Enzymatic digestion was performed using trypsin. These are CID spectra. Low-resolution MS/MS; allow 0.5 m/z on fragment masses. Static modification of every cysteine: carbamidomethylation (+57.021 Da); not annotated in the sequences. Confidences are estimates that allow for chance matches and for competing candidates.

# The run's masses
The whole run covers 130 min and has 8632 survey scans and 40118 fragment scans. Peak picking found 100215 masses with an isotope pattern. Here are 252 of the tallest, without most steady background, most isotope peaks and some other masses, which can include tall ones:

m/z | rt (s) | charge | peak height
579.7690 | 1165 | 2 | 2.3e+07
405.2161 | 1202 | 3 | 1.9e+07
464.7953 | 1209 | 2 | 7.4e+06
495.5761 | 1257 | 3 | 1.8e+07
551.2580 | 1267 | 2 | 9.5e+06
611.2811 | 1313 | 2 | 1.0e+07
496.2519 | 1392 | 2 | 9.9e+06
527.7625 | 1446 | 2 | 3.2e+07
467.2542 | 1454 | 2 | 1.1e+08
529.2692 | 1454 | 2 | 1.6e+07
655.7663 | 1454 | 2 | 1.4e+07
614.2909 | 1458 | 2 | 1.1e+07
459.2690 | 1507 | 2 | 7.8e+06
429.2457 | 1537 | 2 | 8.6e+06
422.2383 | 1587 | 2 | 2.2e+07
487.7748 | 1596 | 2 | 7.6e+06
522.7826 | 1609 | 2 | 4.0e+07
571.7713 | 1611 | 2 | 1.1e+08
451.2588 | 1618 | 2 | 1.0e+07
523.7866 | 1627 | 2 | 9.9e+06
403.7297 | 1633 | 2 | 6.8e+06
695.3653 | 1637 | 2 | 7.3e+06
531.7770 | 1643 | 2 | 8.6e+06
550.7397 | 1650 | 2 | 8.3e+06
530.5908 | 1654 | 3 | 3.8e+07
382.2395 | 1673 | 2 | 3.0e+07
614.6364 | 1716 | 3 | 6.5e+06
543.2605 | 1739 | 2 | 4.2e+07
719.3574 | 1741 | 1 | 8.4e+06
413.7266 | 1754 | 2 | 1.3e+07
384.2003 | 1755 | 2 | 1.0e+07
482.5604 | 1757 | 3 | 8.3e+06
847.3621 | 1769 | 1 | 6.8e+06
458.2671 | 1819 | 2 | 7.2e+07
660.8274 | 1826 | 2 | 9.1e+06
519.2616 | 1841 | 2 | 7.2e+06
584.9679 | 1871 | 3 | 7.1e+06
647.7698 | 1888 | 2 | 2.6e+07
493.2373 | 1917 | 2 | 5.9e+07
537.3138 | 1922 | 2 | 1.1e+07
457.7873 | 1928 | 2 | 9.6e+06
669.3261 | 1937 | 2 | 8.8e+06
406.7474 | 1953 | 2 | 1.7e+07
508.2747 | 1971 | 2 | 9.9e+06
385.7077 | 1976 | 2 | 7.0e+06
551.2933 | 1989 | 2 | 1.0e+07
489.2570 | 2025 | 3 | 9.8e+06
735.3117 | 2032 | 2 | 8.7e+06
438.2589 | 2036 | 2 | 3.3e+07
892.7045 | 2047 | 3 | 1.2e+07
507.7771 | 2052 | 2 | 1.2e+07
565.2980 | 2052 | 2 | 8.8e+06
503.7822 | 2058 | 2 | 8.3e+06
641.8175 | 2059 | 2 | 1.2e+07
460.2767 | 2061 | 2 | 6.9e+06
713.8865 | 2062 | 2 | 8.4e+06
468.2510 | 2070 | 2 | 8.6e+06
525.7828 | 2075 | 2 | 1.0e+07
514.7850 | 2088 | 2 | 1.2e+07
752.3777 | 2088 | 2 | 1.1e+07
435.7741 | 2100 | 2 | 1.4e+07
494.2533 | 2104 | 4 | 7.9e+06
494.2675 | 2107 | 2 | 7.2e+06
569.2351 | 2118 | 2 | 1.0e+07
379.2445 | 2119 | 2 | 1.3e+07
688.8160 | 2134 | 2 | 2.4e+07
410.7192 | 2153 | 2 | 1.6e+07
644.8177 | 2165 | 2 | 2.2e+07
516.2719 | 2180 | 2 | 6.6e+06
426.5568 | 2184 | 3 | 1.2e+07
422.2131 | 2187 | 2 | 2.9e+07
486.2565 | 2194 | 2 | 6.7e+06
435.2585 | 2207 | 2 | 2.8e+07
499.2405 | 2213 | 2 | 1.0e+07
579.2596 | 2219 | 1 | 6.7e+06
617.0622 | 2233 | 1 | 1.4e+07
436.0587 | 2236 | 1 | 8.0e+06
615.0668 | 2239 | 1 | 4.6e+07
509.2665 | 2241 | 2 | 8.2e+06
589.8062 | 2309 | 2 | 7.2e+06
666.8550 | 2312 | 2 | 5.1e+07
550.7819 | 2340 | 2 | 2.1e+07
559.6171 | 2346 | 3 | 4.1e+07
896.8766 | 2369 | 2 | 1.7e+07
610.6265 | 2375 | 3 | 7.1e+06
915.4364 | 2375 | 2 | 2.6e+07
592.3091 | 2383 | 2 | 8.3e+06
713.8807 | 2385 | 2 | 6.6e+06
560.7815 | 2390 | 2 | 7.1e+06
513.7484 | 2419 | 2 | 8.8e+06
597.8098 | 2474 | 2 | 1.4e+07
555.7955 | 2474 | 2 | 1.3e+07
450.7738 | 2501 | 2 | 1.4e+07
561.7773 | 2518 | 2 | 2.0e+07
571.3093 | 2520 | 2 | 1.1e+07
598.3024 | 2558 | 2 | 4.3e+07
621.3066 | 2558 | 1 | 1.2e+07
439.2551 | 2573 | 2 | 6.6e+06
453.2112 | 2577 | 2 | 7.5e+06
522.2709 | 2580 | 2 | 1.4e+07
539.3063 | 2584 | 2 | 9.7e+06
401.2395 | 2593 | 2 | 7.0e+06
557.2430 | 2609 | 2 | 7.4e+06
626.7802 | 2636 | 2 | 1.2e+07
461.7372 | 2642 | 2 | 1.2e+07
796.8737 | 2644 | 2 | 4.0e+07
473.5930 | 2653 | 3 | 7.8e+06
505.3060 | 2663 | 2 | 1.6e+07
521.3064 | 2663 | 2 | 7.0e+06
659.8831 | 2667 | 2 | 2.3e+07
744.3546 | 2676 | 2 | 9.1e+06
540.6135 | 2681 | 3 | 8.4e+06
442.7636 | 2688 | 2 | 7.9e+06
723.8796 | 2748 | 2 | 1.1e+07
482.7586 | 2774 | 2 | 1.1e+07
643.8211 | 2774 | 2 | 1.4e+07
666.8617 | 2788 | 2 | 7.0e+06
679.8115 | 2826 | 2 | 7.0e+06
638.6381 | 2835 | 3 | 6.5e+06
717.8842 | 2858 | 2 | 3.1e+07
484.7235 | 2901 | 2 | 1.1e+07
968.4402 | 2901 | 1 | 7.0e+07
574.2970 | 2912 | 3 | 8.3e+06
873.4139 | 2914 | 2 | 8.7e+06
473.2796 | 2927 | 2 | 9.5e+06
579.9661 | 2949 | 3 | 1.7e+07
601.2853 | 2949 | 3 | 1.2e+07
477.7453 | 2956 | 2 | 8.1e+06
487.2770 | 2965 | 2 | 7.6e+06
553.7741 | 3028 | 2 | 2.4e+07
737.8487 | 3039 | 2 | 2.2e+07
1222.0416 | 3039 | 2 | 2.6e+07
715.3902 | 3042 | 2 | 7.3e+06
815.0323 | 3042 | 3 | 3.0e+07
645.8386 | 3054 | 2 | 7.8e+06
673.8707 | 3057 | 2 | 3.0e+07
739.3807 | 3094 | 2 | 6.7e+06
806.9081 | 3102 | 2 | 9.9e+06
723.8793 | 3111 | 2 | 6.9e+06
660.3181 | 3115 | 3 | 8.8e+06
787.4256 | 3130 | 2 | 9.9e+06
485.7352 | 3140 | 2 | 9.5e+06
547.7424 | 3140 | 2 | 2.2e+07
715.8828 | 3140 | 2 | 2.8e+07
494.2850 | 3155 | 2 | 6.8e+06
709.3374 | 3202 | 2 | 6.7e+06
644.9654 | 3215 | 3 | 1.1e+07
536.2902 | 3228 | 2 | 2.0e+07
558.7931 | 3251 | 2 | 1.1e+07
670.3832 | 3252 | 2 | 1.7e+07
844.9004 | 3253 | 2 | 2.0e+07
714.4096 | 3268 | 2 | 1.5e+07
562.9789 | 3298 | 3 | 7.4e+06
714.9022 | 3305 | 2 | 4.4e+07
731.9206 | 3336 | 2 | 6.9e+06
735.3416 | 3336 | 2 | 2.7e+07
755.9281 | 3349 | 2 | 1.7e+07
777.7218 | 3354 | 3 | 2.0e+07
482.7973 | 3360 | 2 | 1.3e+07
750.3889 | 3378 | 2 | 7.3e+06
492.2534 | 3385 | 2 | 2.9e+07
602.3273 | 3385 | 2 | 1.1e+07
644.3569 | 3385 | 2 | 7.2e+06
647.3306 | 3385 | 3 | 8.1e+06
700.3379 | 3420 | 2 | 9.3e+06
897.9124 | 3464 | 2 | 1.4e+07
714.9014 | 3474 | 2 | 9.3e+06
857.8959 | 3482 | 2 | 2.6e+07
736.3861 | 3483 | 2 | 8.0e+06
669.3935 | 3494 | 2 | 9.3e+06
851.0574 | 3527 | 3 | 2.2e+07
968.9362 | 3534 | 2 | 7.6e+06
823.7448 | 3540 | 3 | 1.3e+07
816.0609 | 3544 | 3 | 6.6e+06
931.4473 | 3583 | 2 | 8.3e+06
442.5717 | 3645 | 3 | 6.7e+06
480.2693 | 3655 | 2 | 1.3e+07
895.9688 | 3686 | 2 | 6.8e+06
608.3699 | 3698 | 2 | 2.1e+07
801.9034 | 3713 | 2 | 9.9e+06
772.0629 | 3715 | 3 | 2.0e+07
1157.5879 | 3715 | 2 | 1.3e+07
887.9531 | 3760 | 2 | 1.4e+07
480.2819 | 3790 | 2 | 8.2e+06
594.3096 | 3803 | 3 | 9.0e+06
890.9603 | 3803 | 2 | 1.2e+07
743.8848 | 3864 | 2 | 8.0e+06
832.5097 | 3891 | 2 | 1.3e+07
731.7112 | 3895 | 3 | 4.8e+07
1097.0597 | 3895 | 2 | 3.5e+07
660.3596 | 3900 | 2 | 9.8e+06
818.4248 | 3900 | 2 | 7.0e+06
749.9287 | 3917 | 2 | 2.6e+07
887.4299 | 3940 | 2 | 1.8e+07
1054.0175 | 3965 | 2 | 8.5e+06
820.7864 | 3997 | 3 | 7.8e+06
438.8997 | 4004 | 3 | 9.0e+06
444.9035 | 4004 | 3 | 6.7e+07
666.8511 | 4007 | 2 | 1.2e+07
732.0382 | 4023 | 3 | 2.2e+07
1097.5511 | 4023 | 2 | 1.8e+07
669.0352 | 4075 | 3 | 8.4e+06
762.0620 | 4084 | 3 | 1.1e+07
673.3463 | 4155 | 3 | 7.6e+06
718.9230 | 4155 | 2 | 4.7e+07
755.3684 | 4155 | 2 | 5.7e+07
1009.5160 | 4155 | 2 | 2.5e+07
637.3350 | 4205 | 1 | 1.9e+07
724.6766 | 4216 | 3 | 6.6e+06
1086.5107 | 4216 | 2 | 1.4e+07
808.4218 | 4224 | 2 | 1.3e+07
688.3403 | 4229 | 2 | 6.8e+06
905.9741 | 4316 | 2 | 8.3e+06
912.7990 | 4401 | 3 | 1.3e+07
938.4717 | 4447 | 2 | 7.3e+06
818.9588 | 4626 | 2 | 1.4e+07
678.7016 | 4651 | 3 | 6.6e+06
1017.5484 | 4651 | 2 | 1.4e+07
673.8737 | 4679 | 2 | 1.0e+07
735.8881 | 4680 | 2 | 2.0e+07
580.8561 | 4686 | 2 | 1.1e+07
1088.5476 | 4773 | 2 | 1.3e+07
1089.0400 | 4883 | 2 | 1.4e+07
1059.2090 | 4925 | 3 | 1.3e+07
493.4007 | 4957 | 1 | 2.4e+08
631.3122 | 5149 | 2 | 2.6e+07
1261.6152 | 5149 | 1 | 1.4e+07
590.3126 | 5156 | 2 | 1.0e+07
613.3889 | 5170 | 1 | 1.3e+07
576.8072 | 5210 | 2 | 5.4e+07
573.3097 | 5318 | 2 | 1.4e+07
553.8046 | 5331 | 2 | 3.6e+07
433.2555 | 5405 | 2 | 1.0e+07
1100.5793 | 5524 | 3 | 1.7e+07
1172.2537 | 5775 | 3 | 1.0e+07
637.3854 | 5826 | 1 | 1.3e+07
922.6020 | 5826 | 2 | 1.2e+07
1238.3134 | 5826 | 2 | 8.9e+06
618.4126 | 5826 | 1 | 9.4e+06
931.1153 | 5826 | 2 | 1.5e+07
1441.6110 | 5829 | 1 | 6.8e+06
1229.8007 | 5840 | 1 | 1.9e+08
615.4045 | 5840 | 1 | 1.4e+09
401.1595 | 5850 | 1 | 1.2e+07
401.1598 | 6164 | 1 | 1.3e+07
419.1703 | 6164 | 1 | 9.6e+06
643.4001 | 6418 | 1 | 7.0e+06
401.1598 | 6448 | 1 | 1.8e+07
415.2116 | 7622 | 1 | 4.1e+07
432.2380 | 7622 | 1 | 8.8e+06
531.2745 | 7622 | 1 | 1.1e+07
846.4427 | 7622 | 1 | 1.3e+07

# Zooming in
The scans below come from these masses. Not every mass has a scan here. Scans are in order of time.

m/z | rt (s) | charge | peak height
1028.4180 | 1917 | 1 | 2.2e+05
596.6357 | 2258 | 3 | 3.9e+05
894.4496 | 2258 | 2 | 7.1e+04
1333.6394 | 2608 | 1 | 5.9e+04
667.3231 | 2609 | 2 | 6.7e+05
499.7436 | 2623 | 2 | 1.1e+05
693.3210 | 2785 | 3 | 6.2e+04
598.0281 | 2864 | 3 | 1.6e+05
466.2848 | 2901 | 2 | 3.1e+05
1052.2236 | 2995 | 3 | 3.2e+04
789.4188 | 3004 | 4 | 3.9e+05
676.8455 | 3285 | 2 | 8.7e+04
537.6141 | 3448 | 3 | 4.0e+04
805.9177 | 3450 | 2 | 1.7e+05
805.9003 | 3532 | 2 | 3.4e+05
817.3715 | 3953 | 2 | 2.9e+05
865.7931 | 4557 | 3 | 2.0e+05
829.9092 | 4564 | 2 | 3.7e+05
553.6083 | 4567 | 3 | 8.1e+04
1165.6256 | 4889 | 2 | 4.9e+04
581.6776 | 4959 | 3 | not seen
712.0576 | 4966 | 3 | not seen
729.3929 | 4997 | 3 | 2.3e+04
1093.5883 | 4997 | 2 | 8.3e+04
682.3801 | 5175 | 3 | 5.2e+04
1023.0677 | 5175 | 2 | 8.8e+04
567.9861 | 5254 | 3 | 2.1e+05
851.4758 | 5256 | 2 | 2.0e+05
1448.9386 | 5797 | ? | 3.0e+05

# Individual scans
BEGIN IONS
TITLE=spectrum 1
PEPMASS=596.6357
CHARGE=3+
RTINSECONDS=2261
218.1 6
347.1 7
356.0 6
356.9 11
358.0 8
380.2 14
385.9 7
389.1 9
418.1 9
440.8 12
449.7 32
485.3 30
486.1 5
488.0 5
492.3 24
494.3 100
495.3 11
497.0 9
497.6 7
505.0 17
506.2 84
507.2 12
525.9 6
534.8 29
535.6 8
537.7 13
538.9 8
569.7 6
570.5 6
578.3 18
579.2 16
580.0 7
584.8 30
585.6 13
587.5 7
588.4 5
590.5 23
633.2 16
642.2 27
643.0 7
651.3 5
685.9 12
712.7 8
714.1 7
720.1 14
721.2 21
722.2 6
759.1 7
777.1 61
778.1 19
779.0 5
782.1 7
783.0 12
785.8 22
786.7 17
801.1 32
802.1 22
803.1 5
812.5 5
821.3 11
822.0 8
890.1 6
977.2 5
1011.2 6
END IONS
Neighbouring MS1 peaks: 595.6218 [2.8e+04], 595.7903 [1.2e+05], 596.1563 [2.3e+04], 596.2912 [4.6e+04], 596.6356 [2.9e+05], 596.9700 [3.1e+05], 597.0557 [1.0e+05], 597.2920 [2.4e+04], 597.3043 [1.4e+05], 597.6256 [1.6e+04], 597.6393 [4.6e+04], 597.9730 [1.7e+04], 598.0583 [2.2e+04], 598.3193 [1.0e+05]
Labelled peaks:
218.1	y2 +AK
347.1	y3 +E
418.1	y4 +A
505.0	y5 +S
633.2	y6 +Q
720.1	y7 +S
777.1	y8 +G
890.1	y9 +L
494.3	y10^2 +P
537.7	y11^2 +S
714.1	b7
801.1	b8 +S
449.7	b9^2 +P
1011.2	b10 +L
506.2	b10^2
534.8	b11^2 +G
578.3	b12^2 +S
642.2	b13^2 +Q
685.9	b14^2 +S
721.2	b15^2 +A
785.8	b16^2 +E
821.3	b17^2 +A
488.0	y5-NH3
485.3	y10-H2O^2
440.8	b9-H2O^2
497.0	b10-H2O^2
389.1	y8^2 or b4-H2O
590.5	p-H2O^3
778.1	y8 iso1
Top hit: GVHLSGYSPLGSQSAEAK
Confidence: 99%

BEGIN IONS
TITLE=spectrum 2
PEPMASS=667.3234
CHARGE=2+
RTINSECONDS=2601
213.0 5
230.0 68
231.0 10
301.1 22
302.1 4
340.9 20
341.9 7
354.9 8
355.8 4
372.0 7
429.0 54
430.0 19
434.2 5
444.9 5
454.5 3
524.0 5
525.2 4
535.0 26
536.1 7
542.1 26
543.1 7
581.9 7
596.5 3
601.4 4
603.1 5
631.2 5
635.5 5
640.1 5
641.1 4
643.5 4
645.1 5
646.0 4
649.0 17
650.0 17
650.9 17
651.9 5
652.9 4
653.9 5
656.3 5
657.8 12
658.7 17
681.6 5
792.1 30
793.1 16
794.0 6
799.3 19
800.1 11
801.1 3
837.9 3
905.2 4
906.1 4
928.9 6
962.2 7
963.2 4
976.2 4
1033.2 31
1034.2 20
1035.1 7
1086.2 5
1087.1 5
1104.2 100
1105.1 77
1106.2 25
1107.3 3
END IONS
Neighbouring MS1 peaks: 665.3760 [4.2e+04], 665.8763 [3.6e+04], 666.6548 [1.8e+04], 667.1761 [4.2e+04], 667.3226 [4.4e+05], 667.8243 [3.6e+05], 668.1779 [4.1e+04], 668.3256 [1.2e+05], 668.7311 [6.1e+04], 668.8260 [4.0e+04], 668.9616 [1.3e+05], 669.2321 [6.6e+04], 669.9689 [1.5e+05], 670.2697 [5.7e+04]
Labelled peaks:
230.0	y2 +PN
301.1	y3 +A
372.0	y4 +A
535.0	y5 +Y
792.1	y7 +EQ
905.2	y8 +L
976.2	y9 +A
429.0	b5
542.1	b6 +L
799.3	b8 +EQ
962.2	b9 +Y
1033.2	b10 +A
1104.2	b11 +A
354.9	y4-NH3
340.9	b4-NH3
524.0	b6-H2O
1086.2	b11-H2O
430.0	b5 iso1
536.1	y5 iso1
543.1	b6 iso1
793.1	y7 iso1
800.1	b8 iso1
963.2	b9 iso1
1034.2	b10 iso1
1105.1	b11 iso1
Top hit: AQASALEQYAAPN
Confidence: 99%

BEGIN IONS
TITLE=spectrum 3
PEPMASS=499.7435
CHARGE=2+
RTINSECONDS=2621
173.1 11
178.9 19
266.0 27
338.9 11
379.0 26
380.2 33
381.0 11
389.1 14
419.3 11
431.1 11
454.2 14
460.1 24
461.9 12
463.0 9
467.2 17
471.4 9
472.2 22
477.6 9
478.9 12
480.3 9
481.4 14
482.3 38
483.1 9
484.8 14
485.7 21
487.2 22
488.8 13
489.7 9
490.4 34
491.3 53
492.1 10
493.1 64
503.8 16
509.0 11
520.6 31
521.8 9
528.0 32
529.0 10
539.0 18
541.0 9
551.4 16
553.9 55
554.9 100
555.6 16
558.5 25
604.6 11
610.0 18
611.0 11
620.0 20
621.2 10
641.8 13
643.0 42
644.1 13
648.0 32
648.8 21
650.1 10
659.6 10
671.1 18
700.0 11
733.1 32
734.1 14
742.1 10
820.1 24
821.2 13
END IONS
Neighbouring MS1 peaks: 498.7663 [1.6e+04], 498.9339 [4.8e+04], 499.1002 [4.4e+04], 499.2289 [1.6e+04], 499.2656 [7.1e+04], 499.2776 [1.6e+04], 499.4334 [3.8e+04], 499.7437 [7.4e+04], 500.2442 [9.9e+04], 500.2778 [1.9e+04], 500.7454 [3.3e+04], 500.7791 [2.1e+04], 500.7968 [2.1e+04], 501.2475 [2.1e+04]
Labelled peaks:
178.9	y1 +C
266.0	y2 +S
379.0	y3 +L
539.0	y4 +C
610.0	y5 +A
389.1	b3 +KFL
460.1	b4 +A
620.0	b5 +C
733.1	b6 +L
820.1	b7 +S
490.4	p-H2O^2
621.2	b5 iso1
734.1	b6 iso1
821.2	b7 iso1
Top hit: KFLACLSC
Confidence: 98%

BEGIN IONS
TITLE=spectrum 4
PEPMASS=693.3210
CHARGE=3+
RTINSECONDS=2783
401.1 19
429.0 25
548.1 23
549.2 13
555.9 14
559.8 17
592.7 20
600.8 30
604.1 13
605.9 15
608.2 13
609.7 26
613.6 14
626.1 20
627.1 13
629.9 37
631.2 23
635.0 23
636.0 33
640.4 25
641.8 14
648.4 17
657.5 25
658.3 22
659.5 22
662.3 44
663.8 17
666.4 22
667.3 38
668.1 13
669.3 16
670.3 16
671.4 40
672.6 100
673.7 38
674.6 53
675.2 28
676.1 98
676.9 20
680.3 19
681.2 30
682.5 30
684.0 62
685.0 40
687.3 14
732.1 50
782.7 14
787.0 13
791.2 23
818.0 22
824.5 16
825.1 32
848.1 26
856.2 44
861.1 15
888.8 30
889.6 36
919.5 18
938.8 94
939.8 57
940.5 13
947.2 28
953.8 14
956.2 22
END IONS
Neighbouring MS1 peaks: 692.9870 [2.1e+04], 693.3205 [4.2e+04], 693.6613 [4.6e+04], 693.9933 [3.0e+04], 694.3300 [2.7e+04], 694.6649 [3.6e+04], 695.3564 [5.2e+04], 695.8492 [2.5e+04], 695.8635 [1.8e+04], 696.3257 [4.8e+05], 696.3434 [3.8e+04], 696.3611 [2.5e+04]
Labelled peaks: no ion series assigned
Top hit: unknown

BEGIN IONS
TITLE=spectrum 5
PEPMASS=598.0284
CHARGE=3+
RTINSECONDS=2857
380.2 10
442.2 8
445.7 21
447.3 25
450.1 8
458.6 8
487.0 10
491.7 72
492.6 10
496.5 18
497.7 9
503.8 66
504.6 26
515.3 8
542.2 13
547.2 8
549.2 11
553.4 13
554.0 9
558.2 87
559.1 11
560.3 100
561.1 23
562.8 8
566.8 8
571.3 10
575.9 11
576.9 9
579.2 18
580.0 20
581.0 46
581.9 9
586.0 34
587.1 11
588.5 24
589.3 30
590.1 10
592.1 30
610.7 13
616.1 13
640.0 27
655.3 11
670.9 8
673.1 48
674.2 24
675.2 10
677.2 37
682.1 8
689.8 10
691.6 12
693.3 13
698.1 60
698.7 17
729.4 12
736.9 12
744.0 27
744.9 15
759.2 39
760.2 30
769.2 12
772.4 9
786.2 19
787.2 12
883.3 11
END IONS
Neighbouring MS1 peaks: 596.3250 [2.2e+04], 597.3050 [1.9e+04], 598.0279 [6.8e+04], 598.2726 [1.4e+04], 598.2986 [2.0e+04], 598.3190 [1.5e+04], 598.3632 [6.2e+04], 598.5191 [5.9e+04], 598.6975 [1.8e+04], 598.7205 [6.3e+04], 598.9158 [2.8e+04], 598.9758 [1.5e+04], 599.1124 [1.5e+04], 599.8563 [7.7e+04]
Labelled peaks:
616.1	y5
786.2	y7 +LG
503.8	b9^2
560.3	b10^2 +L
589.3	b11^2 +G
447.3	b8^2 or b4
673.1	y12^2 or y6
Top hit: DIFAYGIILLGLISKR
Confidence: 50%
Other candidates: something unlisted [50%]

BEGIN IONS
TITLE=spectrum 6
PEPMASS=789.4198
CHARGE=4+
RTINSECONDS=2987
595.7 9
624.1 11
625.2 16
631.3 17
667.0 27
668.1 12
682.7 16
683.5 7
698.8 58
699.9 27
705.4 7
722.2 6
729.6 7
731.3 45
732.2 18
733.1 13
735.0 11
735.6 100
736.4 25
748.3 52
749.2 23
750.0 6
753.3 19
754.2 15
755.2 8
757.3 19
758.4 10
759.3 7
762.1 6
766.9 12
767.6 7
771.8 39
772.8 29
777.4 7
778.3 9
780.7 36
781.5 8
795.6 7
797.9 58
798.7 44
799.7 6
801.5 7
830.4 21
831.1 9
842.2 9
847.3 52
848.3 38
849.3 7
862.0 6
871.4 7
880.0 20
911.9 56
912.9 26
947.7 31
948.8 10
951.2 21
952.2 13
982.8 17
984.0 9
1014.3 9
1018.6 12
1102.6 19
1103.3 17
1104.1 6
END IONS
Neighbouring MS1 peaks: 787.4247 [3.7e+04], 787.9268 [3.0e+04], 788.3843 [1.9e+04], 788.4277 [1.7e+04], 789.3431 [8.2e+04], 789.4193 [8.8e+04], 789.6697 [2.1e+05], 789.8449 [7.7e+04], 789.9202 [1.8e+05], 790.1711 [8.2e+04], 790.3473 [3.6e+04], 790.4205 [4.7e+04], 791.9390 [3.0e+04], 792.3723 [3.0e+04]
Labelled peaks:
698.8	y13^2
797.9	y15^2 +VV
847.3	y16^2 +V
911.9	y17^2 +E
947.7	y18^2 +A
1018.6	y20^2 +AA
735.6	y22^3 +PA
753.3	b7
667.0	b14^2
731.3	b15^2 +E
780.7	b16^2 +V
830.4	b17^2 +V
880.0	b18^2 +V
771.8	b23^3 or b16-H2O^2
1102.6	y22^2 or b11-NH3
Top hit: KPEVAVEPTPAAAAEVVVPEAEKPAETPAEK
Confidence: 90%

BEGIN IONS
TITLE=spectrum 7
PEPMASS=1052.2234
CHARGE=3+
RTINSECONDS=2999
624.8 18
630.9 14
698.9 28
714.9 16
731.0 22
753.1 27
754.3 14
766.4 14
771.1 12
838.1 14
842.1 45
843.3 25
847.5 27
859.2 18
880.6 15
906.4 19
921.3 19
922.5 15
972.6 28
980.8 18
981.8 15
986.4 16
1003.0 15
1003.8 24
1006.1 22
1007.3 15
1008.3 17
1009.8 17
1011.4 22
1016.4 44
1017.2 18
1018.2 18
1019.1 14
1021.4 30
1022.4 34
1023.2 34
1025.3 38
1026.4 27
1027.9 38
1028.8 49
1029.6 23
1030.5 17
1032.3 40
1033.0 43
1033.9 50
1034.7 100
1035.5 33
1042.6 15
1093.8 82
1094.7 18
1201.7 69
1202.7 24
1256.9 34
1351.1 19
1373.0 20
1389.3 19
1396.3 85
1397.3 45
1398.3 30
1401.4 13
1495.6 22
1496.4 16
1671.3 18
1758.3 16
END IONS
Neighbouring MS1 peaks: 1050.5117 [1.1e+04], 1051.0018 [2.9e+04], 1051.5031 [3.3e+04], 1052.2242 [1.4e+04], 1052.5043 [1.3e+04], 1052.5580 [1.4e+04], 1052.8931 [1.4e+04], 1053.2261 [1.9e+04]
The same neutral mass as scan 6, at another charge and at about the same time. Recurring here: that scan's b7, b15^2 and y16^2.
Labelled peaks:
842.1	y8
1396.3	y13
1495.6	y14 +V
847.5	y16^2 +VV
1201.7	y24^2
1351.1	y27^2 +AVE
753.1	b7
731.0	b15^2
1028.8	b21^2
1397.3	y13 iso1
1496.4	y14 iso1
Top hit: KPEVAVEPTPAAAAEVVVPEAEKPAETPAEK
Confidence: 90%

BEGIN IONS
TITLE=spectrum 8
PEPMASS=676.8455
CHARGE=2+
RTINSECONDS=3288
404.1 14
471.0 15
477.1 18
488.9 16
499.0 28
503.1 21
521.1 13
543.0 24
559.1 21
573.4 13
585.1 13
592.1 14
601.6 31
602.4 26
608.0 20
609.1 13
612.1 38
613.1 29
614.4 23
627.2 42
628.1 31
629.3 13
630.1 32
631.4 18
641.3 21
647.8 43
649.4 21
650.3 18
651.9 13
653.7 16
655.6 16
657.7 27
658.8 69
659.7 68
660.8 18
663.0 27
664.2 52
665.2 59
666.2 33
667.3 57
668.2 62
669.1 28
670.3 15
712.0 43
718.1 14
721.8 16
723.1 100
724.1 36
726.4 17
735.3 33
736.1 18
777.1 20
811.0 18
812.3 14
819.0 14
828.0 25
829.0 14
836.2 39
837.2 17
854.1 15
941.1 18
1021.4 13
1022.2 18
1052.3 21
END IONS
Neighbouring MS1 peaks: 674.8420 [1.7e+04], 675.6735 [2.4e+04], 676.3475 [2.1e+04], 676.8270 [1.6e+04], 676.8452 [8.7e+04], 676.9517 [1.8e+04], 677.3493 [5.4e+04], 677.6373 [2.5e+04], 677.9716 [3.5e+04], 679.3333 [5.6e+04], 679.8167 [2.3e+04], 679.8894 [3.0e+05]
Labelled peaks:
404.1	y4
503.1	y5 +V
666.2	y6 +Y
723.1	y7 +G
836.2	y8 +I
1022.2	y9 +W
630.1	b5
499.0	b4-H2O
488.9	a4
612.1	b5-H2O or y11^2
724.1	y7 iso1
837.2	y8 iso1
Top hit: ESNWIGYVAVSK
Confidence: 98%

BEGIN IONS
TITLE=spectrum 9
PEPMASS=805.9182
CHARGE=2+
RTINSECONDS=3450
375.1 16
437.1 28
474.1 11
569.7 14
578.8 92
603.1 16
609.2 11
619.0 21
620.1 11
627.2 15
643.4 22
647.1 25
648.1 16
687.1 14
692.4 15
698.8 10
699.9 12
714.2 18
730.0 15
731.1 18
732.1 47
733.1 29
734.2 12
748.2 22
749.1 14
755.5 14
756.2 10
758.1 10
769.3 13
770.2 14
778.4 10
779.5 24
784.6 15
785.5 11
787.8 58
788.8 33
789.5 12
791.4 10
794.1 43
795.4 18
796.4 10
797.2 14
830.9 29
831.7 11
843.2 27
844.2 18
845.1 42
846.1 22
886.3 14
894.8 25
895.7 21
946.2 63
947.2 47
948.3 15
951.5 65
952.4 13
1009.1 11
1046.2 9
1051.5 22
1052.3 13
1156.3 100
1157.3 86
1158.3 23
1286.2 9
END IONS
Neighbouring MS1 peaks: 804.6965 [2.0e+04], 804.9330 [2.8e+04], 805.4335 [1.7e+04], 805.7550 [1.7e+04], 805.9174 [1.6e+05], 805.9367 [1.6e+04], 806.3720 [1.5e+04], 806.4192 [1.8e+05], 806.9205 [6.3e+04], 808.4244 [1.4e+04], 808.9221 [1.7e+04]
Labelled peaks:
375.1	y3 +AER
474.1	y4 +V
603.1	y5 +E
732.1	y6 +E
845.1	y7 +I
946.2	y8 +T
1156.3	y10 +PL
578.8	y10^2
714.2	y6-H2O
437.1	b4-H2O
647.1	b6-H2O
748.2	b7-H2O
846.1	y7 iso1
947.2	y8 iso1
1157.3	y10 iso1
Top hit: EPVEPLTIEEVAER
Confidence: 95%

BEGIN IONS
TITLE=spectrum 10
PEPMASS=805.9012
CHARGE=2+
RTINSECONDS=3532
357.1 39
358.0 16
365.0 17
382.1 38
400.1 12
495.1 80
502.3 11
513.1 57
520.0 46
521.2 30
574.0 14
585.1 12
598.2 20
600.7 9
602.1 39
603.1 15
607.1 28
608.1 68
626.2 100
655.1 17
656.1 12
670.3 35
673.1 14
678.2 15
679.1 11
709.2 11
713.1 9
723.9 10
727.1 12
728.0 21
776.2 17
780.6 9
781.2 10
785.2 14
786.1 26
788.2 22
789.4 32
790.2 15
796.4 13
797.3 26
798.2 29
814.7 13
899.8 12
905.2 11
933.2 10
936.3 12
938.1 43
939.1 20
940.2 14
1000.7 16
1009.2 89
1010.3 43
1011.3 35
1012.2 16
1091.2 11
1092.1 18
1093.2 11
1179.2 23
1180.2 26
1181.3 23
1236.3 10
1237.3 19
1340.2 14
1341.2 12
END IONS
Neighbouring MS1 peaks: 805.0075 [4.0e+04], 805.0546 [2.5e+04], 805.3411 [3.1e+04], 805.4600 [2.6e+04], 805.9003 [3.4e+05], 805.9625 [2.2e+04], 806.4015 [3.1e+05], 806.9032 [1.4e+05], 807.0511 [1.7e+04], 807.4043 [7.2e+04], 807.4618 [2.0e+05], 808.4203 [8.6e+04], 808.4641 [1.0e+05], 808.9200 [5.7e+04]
Labelled peaks:
357.1	y3 +PIK
520.0	y4 +Y
607.1	y5 +S
678.2	y6 +A
938.1	y8 +ME
1009.2	y9 +A
670.3	y12^2 +CGI
602.1	b6
673.1	b7 +A
933.2	b9 +ME
1091.2	b11 +AS
655.1	b7-H2O
786.1	b8-H2O
1236.3	b12-H2O
574.0	a6
603.1	b6 iso1
939.1	y8 iso1
1010.3	y9 iso1
Top hit: TGICGIAMEASYPIK
Confidence: 99%

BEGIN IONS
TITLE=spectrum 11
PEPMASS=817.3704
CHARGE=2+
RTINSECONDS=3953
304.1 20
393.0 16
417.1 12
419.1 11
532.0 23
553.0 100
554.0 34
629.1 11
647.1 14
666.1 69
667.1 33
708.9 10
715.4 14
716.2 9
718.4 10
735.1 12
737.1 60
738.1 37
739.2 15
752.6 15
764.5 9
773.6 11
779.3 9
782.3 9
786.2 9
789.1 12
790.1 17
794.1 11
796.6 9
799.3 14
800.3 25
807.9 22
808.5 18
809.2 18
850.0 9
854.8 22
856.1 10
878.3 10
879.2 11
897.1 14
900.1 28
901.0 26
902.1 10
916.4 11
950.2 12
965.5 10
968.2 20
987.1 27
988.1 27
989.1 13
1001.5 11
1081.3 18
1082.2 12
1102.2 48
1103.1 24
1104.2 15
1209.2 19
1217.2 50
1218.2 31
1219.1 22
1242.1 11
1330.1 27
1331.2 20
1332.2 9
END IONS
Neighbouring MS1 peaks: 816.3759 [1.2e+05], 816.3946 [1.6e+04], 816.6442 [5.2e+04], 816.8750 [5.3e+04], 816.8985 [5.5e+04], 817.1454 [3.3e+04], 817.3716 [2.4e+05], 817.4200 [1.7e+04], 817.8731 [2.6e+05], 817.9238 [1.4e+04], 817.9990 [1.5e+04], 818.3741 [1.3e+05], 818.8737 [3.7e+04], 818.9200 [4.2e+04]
Labelled peaks:
393.0	y3 +MSR
553.0	y4 +C
666.1	y5 +L
737.1	y6 +A
900.1	y7 +Y
987.1	y8 +S
1102.2	y9 +D
1217.2	y10 +D
304.1	b3 +FGV
417.1	b4 +L
532.0	b5 +D
647.1	b6 +D
897.1	b8 +SY
968.2	b9 +A
1081.3	b10 +L
629.1	b6-H2O
716.2	b7-H2O
879.2	b8-H2O
950.2	b9-H2O
554.0	y4 iso1
667.1	y5 iso1
738.1	y6 iso1
1082.2	b10 iso1
1103.1	y9 iso1
1218.2	y10 iso1
Top hit: FGVLDDSYALCMSR
Confidence: 99%

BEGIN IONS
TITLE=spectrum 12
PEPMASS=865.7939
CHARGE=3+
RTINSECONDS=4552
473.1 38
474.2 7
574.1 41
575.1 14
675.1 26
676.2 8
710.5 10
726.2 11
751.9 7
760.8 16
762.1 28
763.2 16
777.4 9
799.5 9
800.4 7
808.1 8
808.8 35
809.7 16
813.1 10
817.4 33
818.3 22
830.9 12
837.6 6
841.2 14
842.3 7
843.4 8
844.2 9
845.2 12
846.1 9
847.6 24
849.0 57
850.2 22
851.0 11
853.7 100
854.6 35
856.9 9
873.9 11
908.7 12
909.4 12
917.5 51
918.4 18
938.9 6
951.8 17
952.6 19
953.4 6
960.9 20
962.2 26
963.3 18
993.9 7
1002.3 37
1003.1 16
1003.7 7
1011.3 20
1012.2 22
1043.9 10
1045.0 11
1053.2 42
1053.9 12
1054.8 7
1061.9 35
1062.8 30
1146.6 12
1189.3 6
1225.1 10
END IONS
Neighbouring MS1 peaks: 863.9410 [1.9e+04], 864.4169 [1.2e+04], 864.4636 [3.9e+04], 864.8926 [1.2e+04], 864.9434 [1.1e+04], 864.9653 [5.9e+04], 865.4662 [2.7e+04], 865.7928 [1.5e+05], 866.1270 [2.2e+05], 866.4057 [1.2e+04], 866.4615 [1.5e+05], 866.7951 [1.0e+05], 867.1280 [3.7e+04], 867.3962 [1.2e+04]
Labelled peaks:
473.1	y5
574.1	y6 +T
675.1	y7 +T
762.1	y8 +S
849.0	y9 +S
962.2	y10 +L
830.9	y16^2
710.5	b12^2
760.8	b13^2 +T
817.4	b14^2 +L
873.9	b15^2 +L
917.5	b16^2 +S
960.9	b17^2 +S
1011.3	b18^2 +T
1061.9	b19^2 +T
1189.3	b22^2 +PAS
1225.1	b23^2 +A
808.1	b14-H2O^2
1002.3	b18-H2O^2
951.8	y18^2 or b17-H2O^2
474.2	y5 iso1
575.1	y6 iso1
763.2	y8 iso1
963.3	y10 iso1
Top hit: IDHLQSQINELQTLLSSTTPASAK
Confidence: 99%

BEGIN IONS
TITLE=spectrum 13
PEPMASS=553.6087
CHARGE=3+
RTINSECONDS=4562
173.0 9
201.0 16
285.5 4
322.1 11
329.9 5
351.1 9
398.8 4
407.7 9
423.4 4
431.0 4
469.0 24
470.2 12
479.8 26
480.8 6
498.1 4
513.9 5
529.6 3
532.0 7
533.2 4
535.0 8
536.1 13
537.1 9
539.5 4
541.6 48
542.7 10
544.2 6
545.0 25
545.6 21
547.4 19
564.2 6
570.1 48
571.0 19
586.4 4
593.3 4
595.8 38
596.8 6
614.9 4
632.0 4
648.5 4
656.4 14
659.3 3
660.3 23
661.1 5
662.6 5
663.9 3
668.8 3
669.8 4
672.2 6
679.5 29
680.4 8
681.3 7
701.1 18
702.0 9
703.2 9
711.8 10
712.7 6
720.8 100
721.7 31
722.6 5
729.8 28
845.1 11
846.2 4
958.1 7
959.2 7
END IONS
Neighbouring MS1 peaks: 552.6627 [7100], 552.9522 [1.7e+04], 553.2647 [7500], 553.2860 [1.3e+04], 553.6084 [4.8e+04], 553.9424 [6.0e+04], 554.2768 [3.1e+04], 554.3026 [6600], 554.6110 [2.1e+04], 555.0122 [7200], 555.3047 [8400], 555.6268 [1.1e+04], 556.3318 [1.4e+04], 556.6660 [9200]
Labelled peaks:
322.1	y2 +FR
469.0	y3 +F
570.1	y4 +T
701.1	y5 +M
351.1	y5^2
407.7	y6^2 +L
564.2	y9^2 +PSE
614.9	y10^2 +T
729.8	y12^2 +ET
201.0	b2 +TV
329.9	b3 +E
431.0	b4 +T
532.0	b5 +T
845.1	b8 +PSE
479.8	b9^2 +L
545.0	b10^2 +M
595.8	b11^2 +T
656.4	y11-H2O^2
720.8	y12-H2O^2
536.1	b10-H2O^2
660.3	b12-H2O^2
173.0	a2
547.4	p-H2O^3
571.0	y4 iso1
702.0	y5 iso1
846.2	b8 iso1
Top hit: TVETTPSELMTFFR
Confidence: 99%

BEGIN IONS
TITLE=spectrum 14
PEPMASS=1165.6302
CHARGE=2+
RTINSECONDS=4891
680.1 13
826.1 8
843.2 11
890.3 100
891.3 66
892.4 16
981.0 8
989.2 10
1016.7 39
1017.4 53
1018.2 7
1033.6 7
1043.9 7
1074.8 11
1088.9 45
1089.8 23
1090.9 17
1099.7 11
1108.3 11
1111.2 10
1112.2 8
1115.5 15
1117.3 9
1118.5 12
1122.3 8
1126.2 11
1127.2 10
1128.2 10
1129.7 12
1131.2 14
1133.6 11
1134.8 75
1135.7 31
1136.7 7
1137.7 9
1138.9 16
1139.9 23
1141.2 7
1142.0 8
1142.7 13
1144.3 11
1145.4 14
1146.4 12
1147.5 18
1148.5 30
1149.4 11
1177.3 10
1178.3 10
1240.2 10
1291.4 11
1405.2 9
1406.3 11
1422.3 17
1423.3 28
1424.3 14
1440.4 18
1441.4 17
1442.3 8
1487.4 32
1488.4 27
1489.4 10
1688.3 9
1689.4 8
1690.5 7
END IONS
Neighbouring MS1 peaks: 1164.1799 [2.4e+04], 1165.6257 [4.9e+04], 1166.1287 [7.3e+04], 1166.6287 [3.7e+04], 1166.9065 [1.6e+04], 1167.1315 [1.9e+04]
Labelled peaks:
680.1	y6
890.3	y8 +PI
989.2	y9 +V
1177.3	y11 +ST
1291.4	y12 +N
1487.4	y14 +PV
843.2	b8
1440.4	b14
826.1	b8-NH3
891.3	y8 iso1
1441.4	b14 iso1
1488.4	y14 iso1
Top hit: ALVNMISNPVNSTVPIASEVFK
Confidence: 55%
Other candidates: something unlisted [45%]

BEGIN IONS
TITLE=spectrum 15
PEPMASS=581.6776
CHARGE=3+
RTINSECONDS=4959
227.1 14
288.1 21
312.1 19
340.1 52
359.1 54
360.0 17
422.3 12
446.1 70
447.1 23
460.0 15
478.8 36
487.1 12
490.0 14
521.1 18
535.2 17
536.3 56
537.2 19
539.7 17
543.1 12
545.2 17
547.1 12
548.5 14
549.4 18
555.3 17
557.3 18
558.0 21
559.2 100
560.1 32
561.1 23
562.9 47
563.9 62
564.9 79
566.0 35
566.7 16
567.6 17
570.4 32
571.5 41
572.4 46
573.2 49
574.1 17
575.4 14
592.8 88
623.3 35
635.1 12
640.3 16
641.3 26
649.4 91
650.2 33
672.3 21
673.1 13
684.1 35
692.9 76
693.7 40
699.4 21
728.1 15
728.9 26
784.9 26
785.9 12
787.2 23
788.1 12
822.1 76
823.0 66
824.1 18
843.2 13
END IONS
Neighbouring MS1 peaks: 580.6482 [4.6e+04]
Labelled peaks:
288.1	y2 +LR
359.1	y3 +A
446.1	y4 +S
559.2	y5 +I
672.3	y6 +I
787.2	y7 +D
843.2	b8
422.3	b8^2
478.8	b9^2 +L
536.3	b10^2 +D
592.8	b11^2 +I
692.9	b13^2 +IS
784.9	b15^2 +AL
649.4	b12^2 or y12^2
360.0	y3 iso1
560.1	y5 iso1
788.1	y7 iso1
Top hit: VHIPEAPVLDIISALR
Confidence: 99%

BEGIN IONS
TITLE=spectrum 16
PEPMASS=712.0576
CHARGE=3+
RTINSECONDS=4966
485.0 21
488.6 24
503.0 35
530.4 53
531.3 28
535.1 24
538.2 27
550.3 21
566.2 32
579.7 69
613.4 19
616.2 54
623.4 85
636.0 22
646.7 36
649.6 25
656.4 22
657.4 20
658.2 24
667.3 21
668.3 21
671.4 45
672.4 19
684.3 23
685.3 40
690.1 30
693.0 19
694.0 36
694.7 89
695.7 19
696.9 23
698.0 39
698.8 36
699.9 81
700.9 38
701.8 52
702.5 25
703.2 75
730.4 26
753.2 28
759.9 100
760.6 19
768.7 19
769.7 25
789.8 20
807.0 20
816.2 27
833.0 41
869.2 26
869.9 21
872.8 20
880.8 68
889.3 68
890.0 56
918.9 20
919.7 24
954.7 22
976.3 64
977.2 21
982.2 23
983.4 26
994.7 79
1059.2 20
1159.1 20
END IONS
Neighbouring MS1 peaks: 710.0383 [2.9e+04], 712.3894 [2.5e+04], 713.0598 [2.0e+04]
Labelled peaks:
503.0	y4
616.2	y5 +I
703.2	y6 +S
889.3	y7 +W
976.3	y8 +S
488.6	y8^2
538.2	y9^2 +V
833.0	y14^2
530.4	b10^2
579.7	b11^2 +V
623.4	b12^2 +S
759.9	b14^2 +WS
816.2	b15^2 +I
880.8	b16^2 +E
994.7	b18^2 +NI
977.2	y8 iso1
Top hit: AVGIEHIPELVSWSIENIK
Confidence: 99%

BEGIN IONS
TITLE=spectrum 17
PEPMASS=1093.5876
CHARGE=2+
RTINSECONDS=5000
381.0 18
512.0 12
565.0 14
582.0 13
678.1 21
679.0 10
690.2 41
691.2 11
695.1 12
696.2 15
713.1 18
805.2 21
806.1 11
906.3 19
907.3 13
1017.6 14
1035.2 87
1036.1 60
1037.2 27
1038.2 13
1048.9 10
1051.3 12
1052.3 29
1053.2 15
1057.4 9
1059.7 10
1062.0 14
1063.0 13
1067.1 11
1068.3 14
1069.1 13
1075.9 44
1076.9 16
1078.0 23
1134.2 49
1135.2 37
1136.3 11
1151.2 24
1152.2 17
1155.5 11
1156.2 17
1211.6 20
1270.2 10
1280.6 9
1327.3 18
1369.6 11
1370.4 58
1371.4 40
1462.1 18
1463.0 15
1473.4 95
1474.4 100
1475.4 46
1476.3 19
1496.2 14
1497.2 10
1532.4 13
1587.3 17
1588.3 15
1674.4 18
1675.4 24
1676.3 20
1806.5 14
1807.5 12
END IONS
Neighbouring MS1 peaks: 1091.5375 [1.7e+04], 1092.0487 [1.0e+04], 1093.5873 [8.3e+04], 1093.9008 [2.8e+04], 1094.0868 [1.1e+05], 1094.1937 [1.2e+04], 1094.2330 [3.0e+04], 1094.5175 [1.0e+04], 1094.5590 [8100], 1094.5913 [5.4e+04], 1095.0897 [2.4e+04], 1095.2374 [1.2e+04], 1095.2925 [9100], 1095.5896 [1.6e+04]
Labelled peaks:
690.2	y6
805.2	y7 +D
906.3	y8 +T
1035.2	y9 +E
1134.2	y10 +V
1473.4	y13 +PEL
512.0	b5
713.1	b7 +SN
1052.3	b10 +PEL
1151.2	b11 +V
695.1	b7-H2O
696.2	b7-NH3
381.0	y3 or b4-H2O
1674.4	y15 or b16-H2O
691.2	y6 iso1
806.1	y7 iso1
907.3	y8 iso1
1036.1	y9 iso1
1053.2	b10 iso1
1135.2	y10 iso1
1152.2	b11 iso1
1474.4	y13 iso1
Top hit: GLDLLSNPELVETDPVISFK
Confidence: 85%
Other candidates: something unlisted [15%]

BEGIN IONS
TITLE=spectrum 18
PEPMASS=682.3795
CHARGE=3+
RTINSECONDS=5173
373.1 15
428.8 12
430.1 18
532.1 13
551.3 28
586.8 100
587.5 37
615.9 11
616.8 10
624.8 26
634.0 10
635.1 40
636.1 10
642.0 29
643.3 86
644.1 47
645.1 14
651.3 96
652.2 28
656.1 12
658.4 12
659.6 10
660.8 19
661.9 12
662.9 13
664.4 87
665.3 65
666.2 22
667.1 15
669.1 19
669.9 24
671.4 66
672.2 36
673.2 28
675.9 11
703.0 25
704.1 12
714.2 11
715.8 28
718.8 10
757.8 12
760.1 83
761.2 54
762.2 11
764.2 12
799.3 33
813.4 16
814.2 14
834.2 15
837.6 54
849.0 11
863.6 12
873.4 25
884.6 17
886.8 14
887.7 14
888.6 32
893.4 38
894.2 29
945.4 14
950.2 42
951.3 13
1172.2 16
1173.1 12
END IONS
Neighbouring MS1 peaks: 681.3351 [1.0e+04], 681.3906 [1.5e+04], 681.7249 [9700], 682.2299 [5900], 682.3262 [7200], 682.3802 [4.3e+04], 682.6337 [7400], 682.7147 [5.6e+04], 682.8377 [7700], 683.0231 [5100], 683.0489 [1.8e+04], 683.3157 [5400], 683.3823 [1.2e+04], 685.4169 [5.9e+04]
Labelled peaks:
373.1	y3 +LLK
873.4	y8
642.0	y13^2
757.8	y15^2 +CA
834.2	b8
551.3	b11^2 +PAV
586.8	b12^2 +A
643.3	b13^2 +L
893.4	b18^2
950.2	b19^2 +L
Top hit: LYAAICAAPAVALGSWGLLK
Confidence: 90%

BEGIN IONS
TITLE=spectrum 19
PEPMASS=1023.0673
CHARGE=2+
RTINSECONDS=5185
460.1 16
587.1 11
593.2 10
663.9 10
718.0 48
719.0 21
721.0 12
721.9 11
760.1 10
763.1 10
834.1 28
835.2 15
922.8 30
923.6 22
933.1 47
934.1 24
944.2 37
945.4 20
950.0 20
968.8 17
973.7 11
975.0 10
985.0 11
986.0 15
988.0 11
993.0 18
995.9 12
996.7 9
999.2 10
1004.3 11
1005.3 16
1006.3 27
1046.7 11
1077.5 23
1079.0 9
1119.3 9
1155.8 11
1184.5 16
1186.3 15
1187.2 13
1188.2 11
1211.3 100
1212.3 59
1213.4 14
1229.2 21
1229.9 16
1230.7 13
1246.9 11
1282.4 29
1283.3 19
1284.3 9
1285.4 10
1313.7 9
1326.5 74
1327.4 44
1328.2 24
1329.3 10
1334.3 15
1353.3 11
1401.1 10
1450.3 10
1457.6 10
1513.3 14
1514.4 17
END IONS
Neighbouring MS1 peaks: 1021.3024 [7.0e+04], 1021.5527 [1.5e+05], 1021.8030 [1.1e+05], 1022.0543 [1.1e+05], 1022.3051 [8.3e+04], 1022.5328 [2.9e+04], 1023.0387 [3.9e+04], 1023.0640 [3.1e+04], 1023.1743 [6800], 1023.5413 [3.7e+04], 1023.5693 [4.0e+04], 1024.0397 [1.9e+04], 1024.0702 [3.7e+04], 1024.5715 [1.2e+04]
Labelled peaks:
760.1	y7
944.2	y9 +AL
1211.3	y12 +PAV
1282.4	y13 +A
763.1	b7
834.1	b8 +A
1285.4	b13
835.2	b8 iso1
1212.3	y12 iso1
1283.3	y13 iso1
Top hit: LYAAICAAPAVALGSWGLLK
Confidence: 60%
Other candidates: something unlisted [40%]

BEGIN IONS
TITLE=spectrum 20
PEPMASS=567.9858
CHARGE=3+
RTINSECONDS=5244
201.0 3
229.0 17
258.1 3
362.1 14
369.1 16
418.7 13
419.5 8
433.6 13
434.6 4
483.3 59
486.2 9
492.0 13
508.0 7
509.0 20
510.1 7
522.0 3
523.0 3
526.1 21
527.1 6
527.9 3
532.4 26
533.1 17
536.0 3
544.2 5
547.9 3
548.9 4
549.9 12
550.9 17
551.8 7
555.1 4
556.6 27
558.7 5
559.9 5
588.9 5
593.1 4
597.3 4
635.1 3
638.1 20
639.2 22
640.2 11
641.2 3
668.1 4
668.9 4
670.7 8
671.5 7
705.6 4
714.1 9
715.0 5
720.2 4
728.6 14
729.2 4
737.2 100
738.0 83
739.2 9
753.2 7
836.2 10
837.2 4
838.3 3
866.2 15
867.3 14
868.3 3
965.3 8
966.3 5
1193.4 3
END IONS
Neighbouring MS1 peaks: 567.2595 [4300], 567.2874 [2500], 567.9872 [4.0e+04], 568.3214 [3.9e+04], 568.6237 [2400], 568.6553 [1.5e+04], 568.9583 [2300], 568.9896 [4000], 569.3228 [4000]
Labelled peaks:
362.1	y3 +SQK
509.0	y4 +F
638.1	y5 +E
737.2	y6 +V
369.1	y6^2
836.2	y7 +V
418.7	y7^2
229.0	b2 +ID
526.1	b5 +PSI
639.2	b6 +L
753.2	b8 +GG
866.2	b9 +L
433.6	b9^2
965.3	b10 +V
483.3	b10^2
533.1	b11^2 +V
1193.4	b12 +E
597.3	b12^2
670.7	b13^2 +F
714.1	b14^2 +S
492.0	y4-NH3
720.2	y6-NH3
508.0	b5-H2O
201.0	a2
510.1	y4 iso1
527.1	b5 iso1
640.2	b6 iso1
837.2	y7 iso1
966.3	b10 iso1
Top hit: IDPSILGGLVVEFSQK
Confidence: 99%

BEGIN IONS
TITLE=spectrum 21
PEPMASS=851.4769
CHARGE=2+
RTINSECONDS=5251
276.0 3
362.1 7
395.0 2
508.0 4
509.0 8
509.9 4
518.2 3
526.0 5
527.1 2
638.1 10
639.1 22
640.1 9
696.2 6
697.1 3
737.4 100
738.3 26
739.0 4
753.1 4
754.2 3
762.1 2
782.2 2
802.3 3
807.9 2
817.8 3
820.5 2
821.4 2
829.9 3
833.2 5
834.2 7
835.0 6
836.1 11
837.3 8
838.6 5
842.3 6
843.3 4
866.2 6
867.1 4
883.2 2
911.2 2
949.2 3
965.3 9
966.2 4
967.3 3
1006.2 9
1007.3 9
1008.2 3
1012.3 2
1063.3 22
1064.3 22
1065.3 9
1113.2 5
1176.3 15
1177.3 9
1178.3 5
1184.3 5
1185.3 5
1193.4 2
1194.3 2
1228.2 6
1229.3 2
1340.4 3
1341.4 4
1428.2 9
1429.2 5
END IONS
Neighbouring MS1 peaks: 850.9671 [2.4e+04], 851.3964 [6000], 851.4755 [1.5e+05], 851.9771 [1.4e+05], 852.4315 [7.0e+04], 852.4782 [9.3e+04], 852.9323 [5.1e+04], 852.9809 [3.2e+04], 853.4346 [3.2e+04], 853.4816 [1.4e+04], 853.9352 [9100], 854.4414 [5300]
The same neutral mass as scan 20, at another charge and at about the same time. Shared peaks include scan 20's b8, b9, b10, b12, y3, y4, y5 and y7.
Labelled peaks:
362.1	y3 +SQK
509.0	y4 +F
638.1	y5 +E
836.1	y7 +VV
949.2	y8 +L
1006.2	y9 +G
1063.3	y10 +G
1176.3	y11 +L
526.0	b5
639.1	b6 +L
696.2	b7 +G
753.1	b8 +G
866.2	b9 +L
965.3	b10 +V
1064.3	b11 +V
1193.4	b12 +E
1340.4	b13 +F
395.0	b4-H2O
508.0	b5-H2O
737.4	y14^2 or y6
842.3	p-H2O^2
640.1	b6 iso1
697.1	b7 iso1
837.3	y7 iso1
867.1	b9 iso1
966.2	b10 iso1
1065.3	b11 iso1
1177.3	y11 iso1
1194.3	b12 iso1
Top hit: IDPSILGGLVVEFSQK
Confidence: 99%

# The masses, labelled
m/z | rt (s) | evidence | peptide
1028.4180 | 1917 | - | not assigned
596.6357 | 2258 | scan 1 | GVHLSGYSPLGSQSAEAK
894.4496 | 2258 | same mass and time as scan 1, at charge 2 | GVHLSGYSPLGSQSAEAK
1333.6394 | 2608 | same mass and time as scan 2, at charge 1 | AQASALEQYAAPN
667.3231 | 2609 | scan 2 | AQASALEQYAAPN
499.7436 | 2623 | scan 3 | KFLACLSC
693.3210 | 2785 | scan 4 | not assigned
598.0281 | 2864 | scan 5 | DIFAYGIILLGLISKR (uncertain)
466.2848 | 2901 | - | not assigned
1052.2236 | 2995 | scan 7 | KPEVAVEPTPAAAAEVVVPEAEKPAETPAEK
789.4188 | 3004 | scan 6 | KPEVAVEPTPAAAAEVVVPEAEKPAETPAEK
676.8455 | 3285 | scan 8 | ESNWIGYVAVSK
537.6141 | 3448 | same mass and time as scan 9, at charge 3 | EPVEPLTIEEVAER
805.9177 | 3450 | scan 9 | EPVEPLTIEEVAER
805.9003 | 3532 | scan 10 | TGICGIAMEASYPIK
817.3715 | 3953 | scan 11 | FGVLDDSYALCMSR
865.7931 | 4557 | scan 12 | IDHLQSQINELQTLLSSTTPASAK
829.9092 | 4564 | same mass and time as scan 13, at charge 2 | TVETTPSELMTFFR
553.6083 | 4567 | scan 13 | TVETTPSELMTFFR
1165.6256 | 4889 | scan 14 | ALVNMISNPVNSTVPIASEVFK (uncertain)
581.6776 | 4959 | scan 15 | VHIPEAPVLDIISALR
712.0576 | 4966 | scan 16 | AVGIEHIPELVSWSIENIK
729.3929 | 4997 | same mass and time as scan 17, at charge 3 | GLDLLSNPELVETDPVISFK
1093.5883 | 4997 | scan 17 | GLDLLSNPELVETDPVISFK
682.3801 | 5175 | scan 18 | LYAAICAAPAVALGSWGLLK
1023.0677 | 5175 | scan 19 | LYAAICAAPAVALGSWGLLK (uncertain)
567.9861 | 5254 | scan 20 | IDPSILGGLVVEFSQK
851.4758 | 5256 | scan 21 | IDPSILGGLVVEFSQK
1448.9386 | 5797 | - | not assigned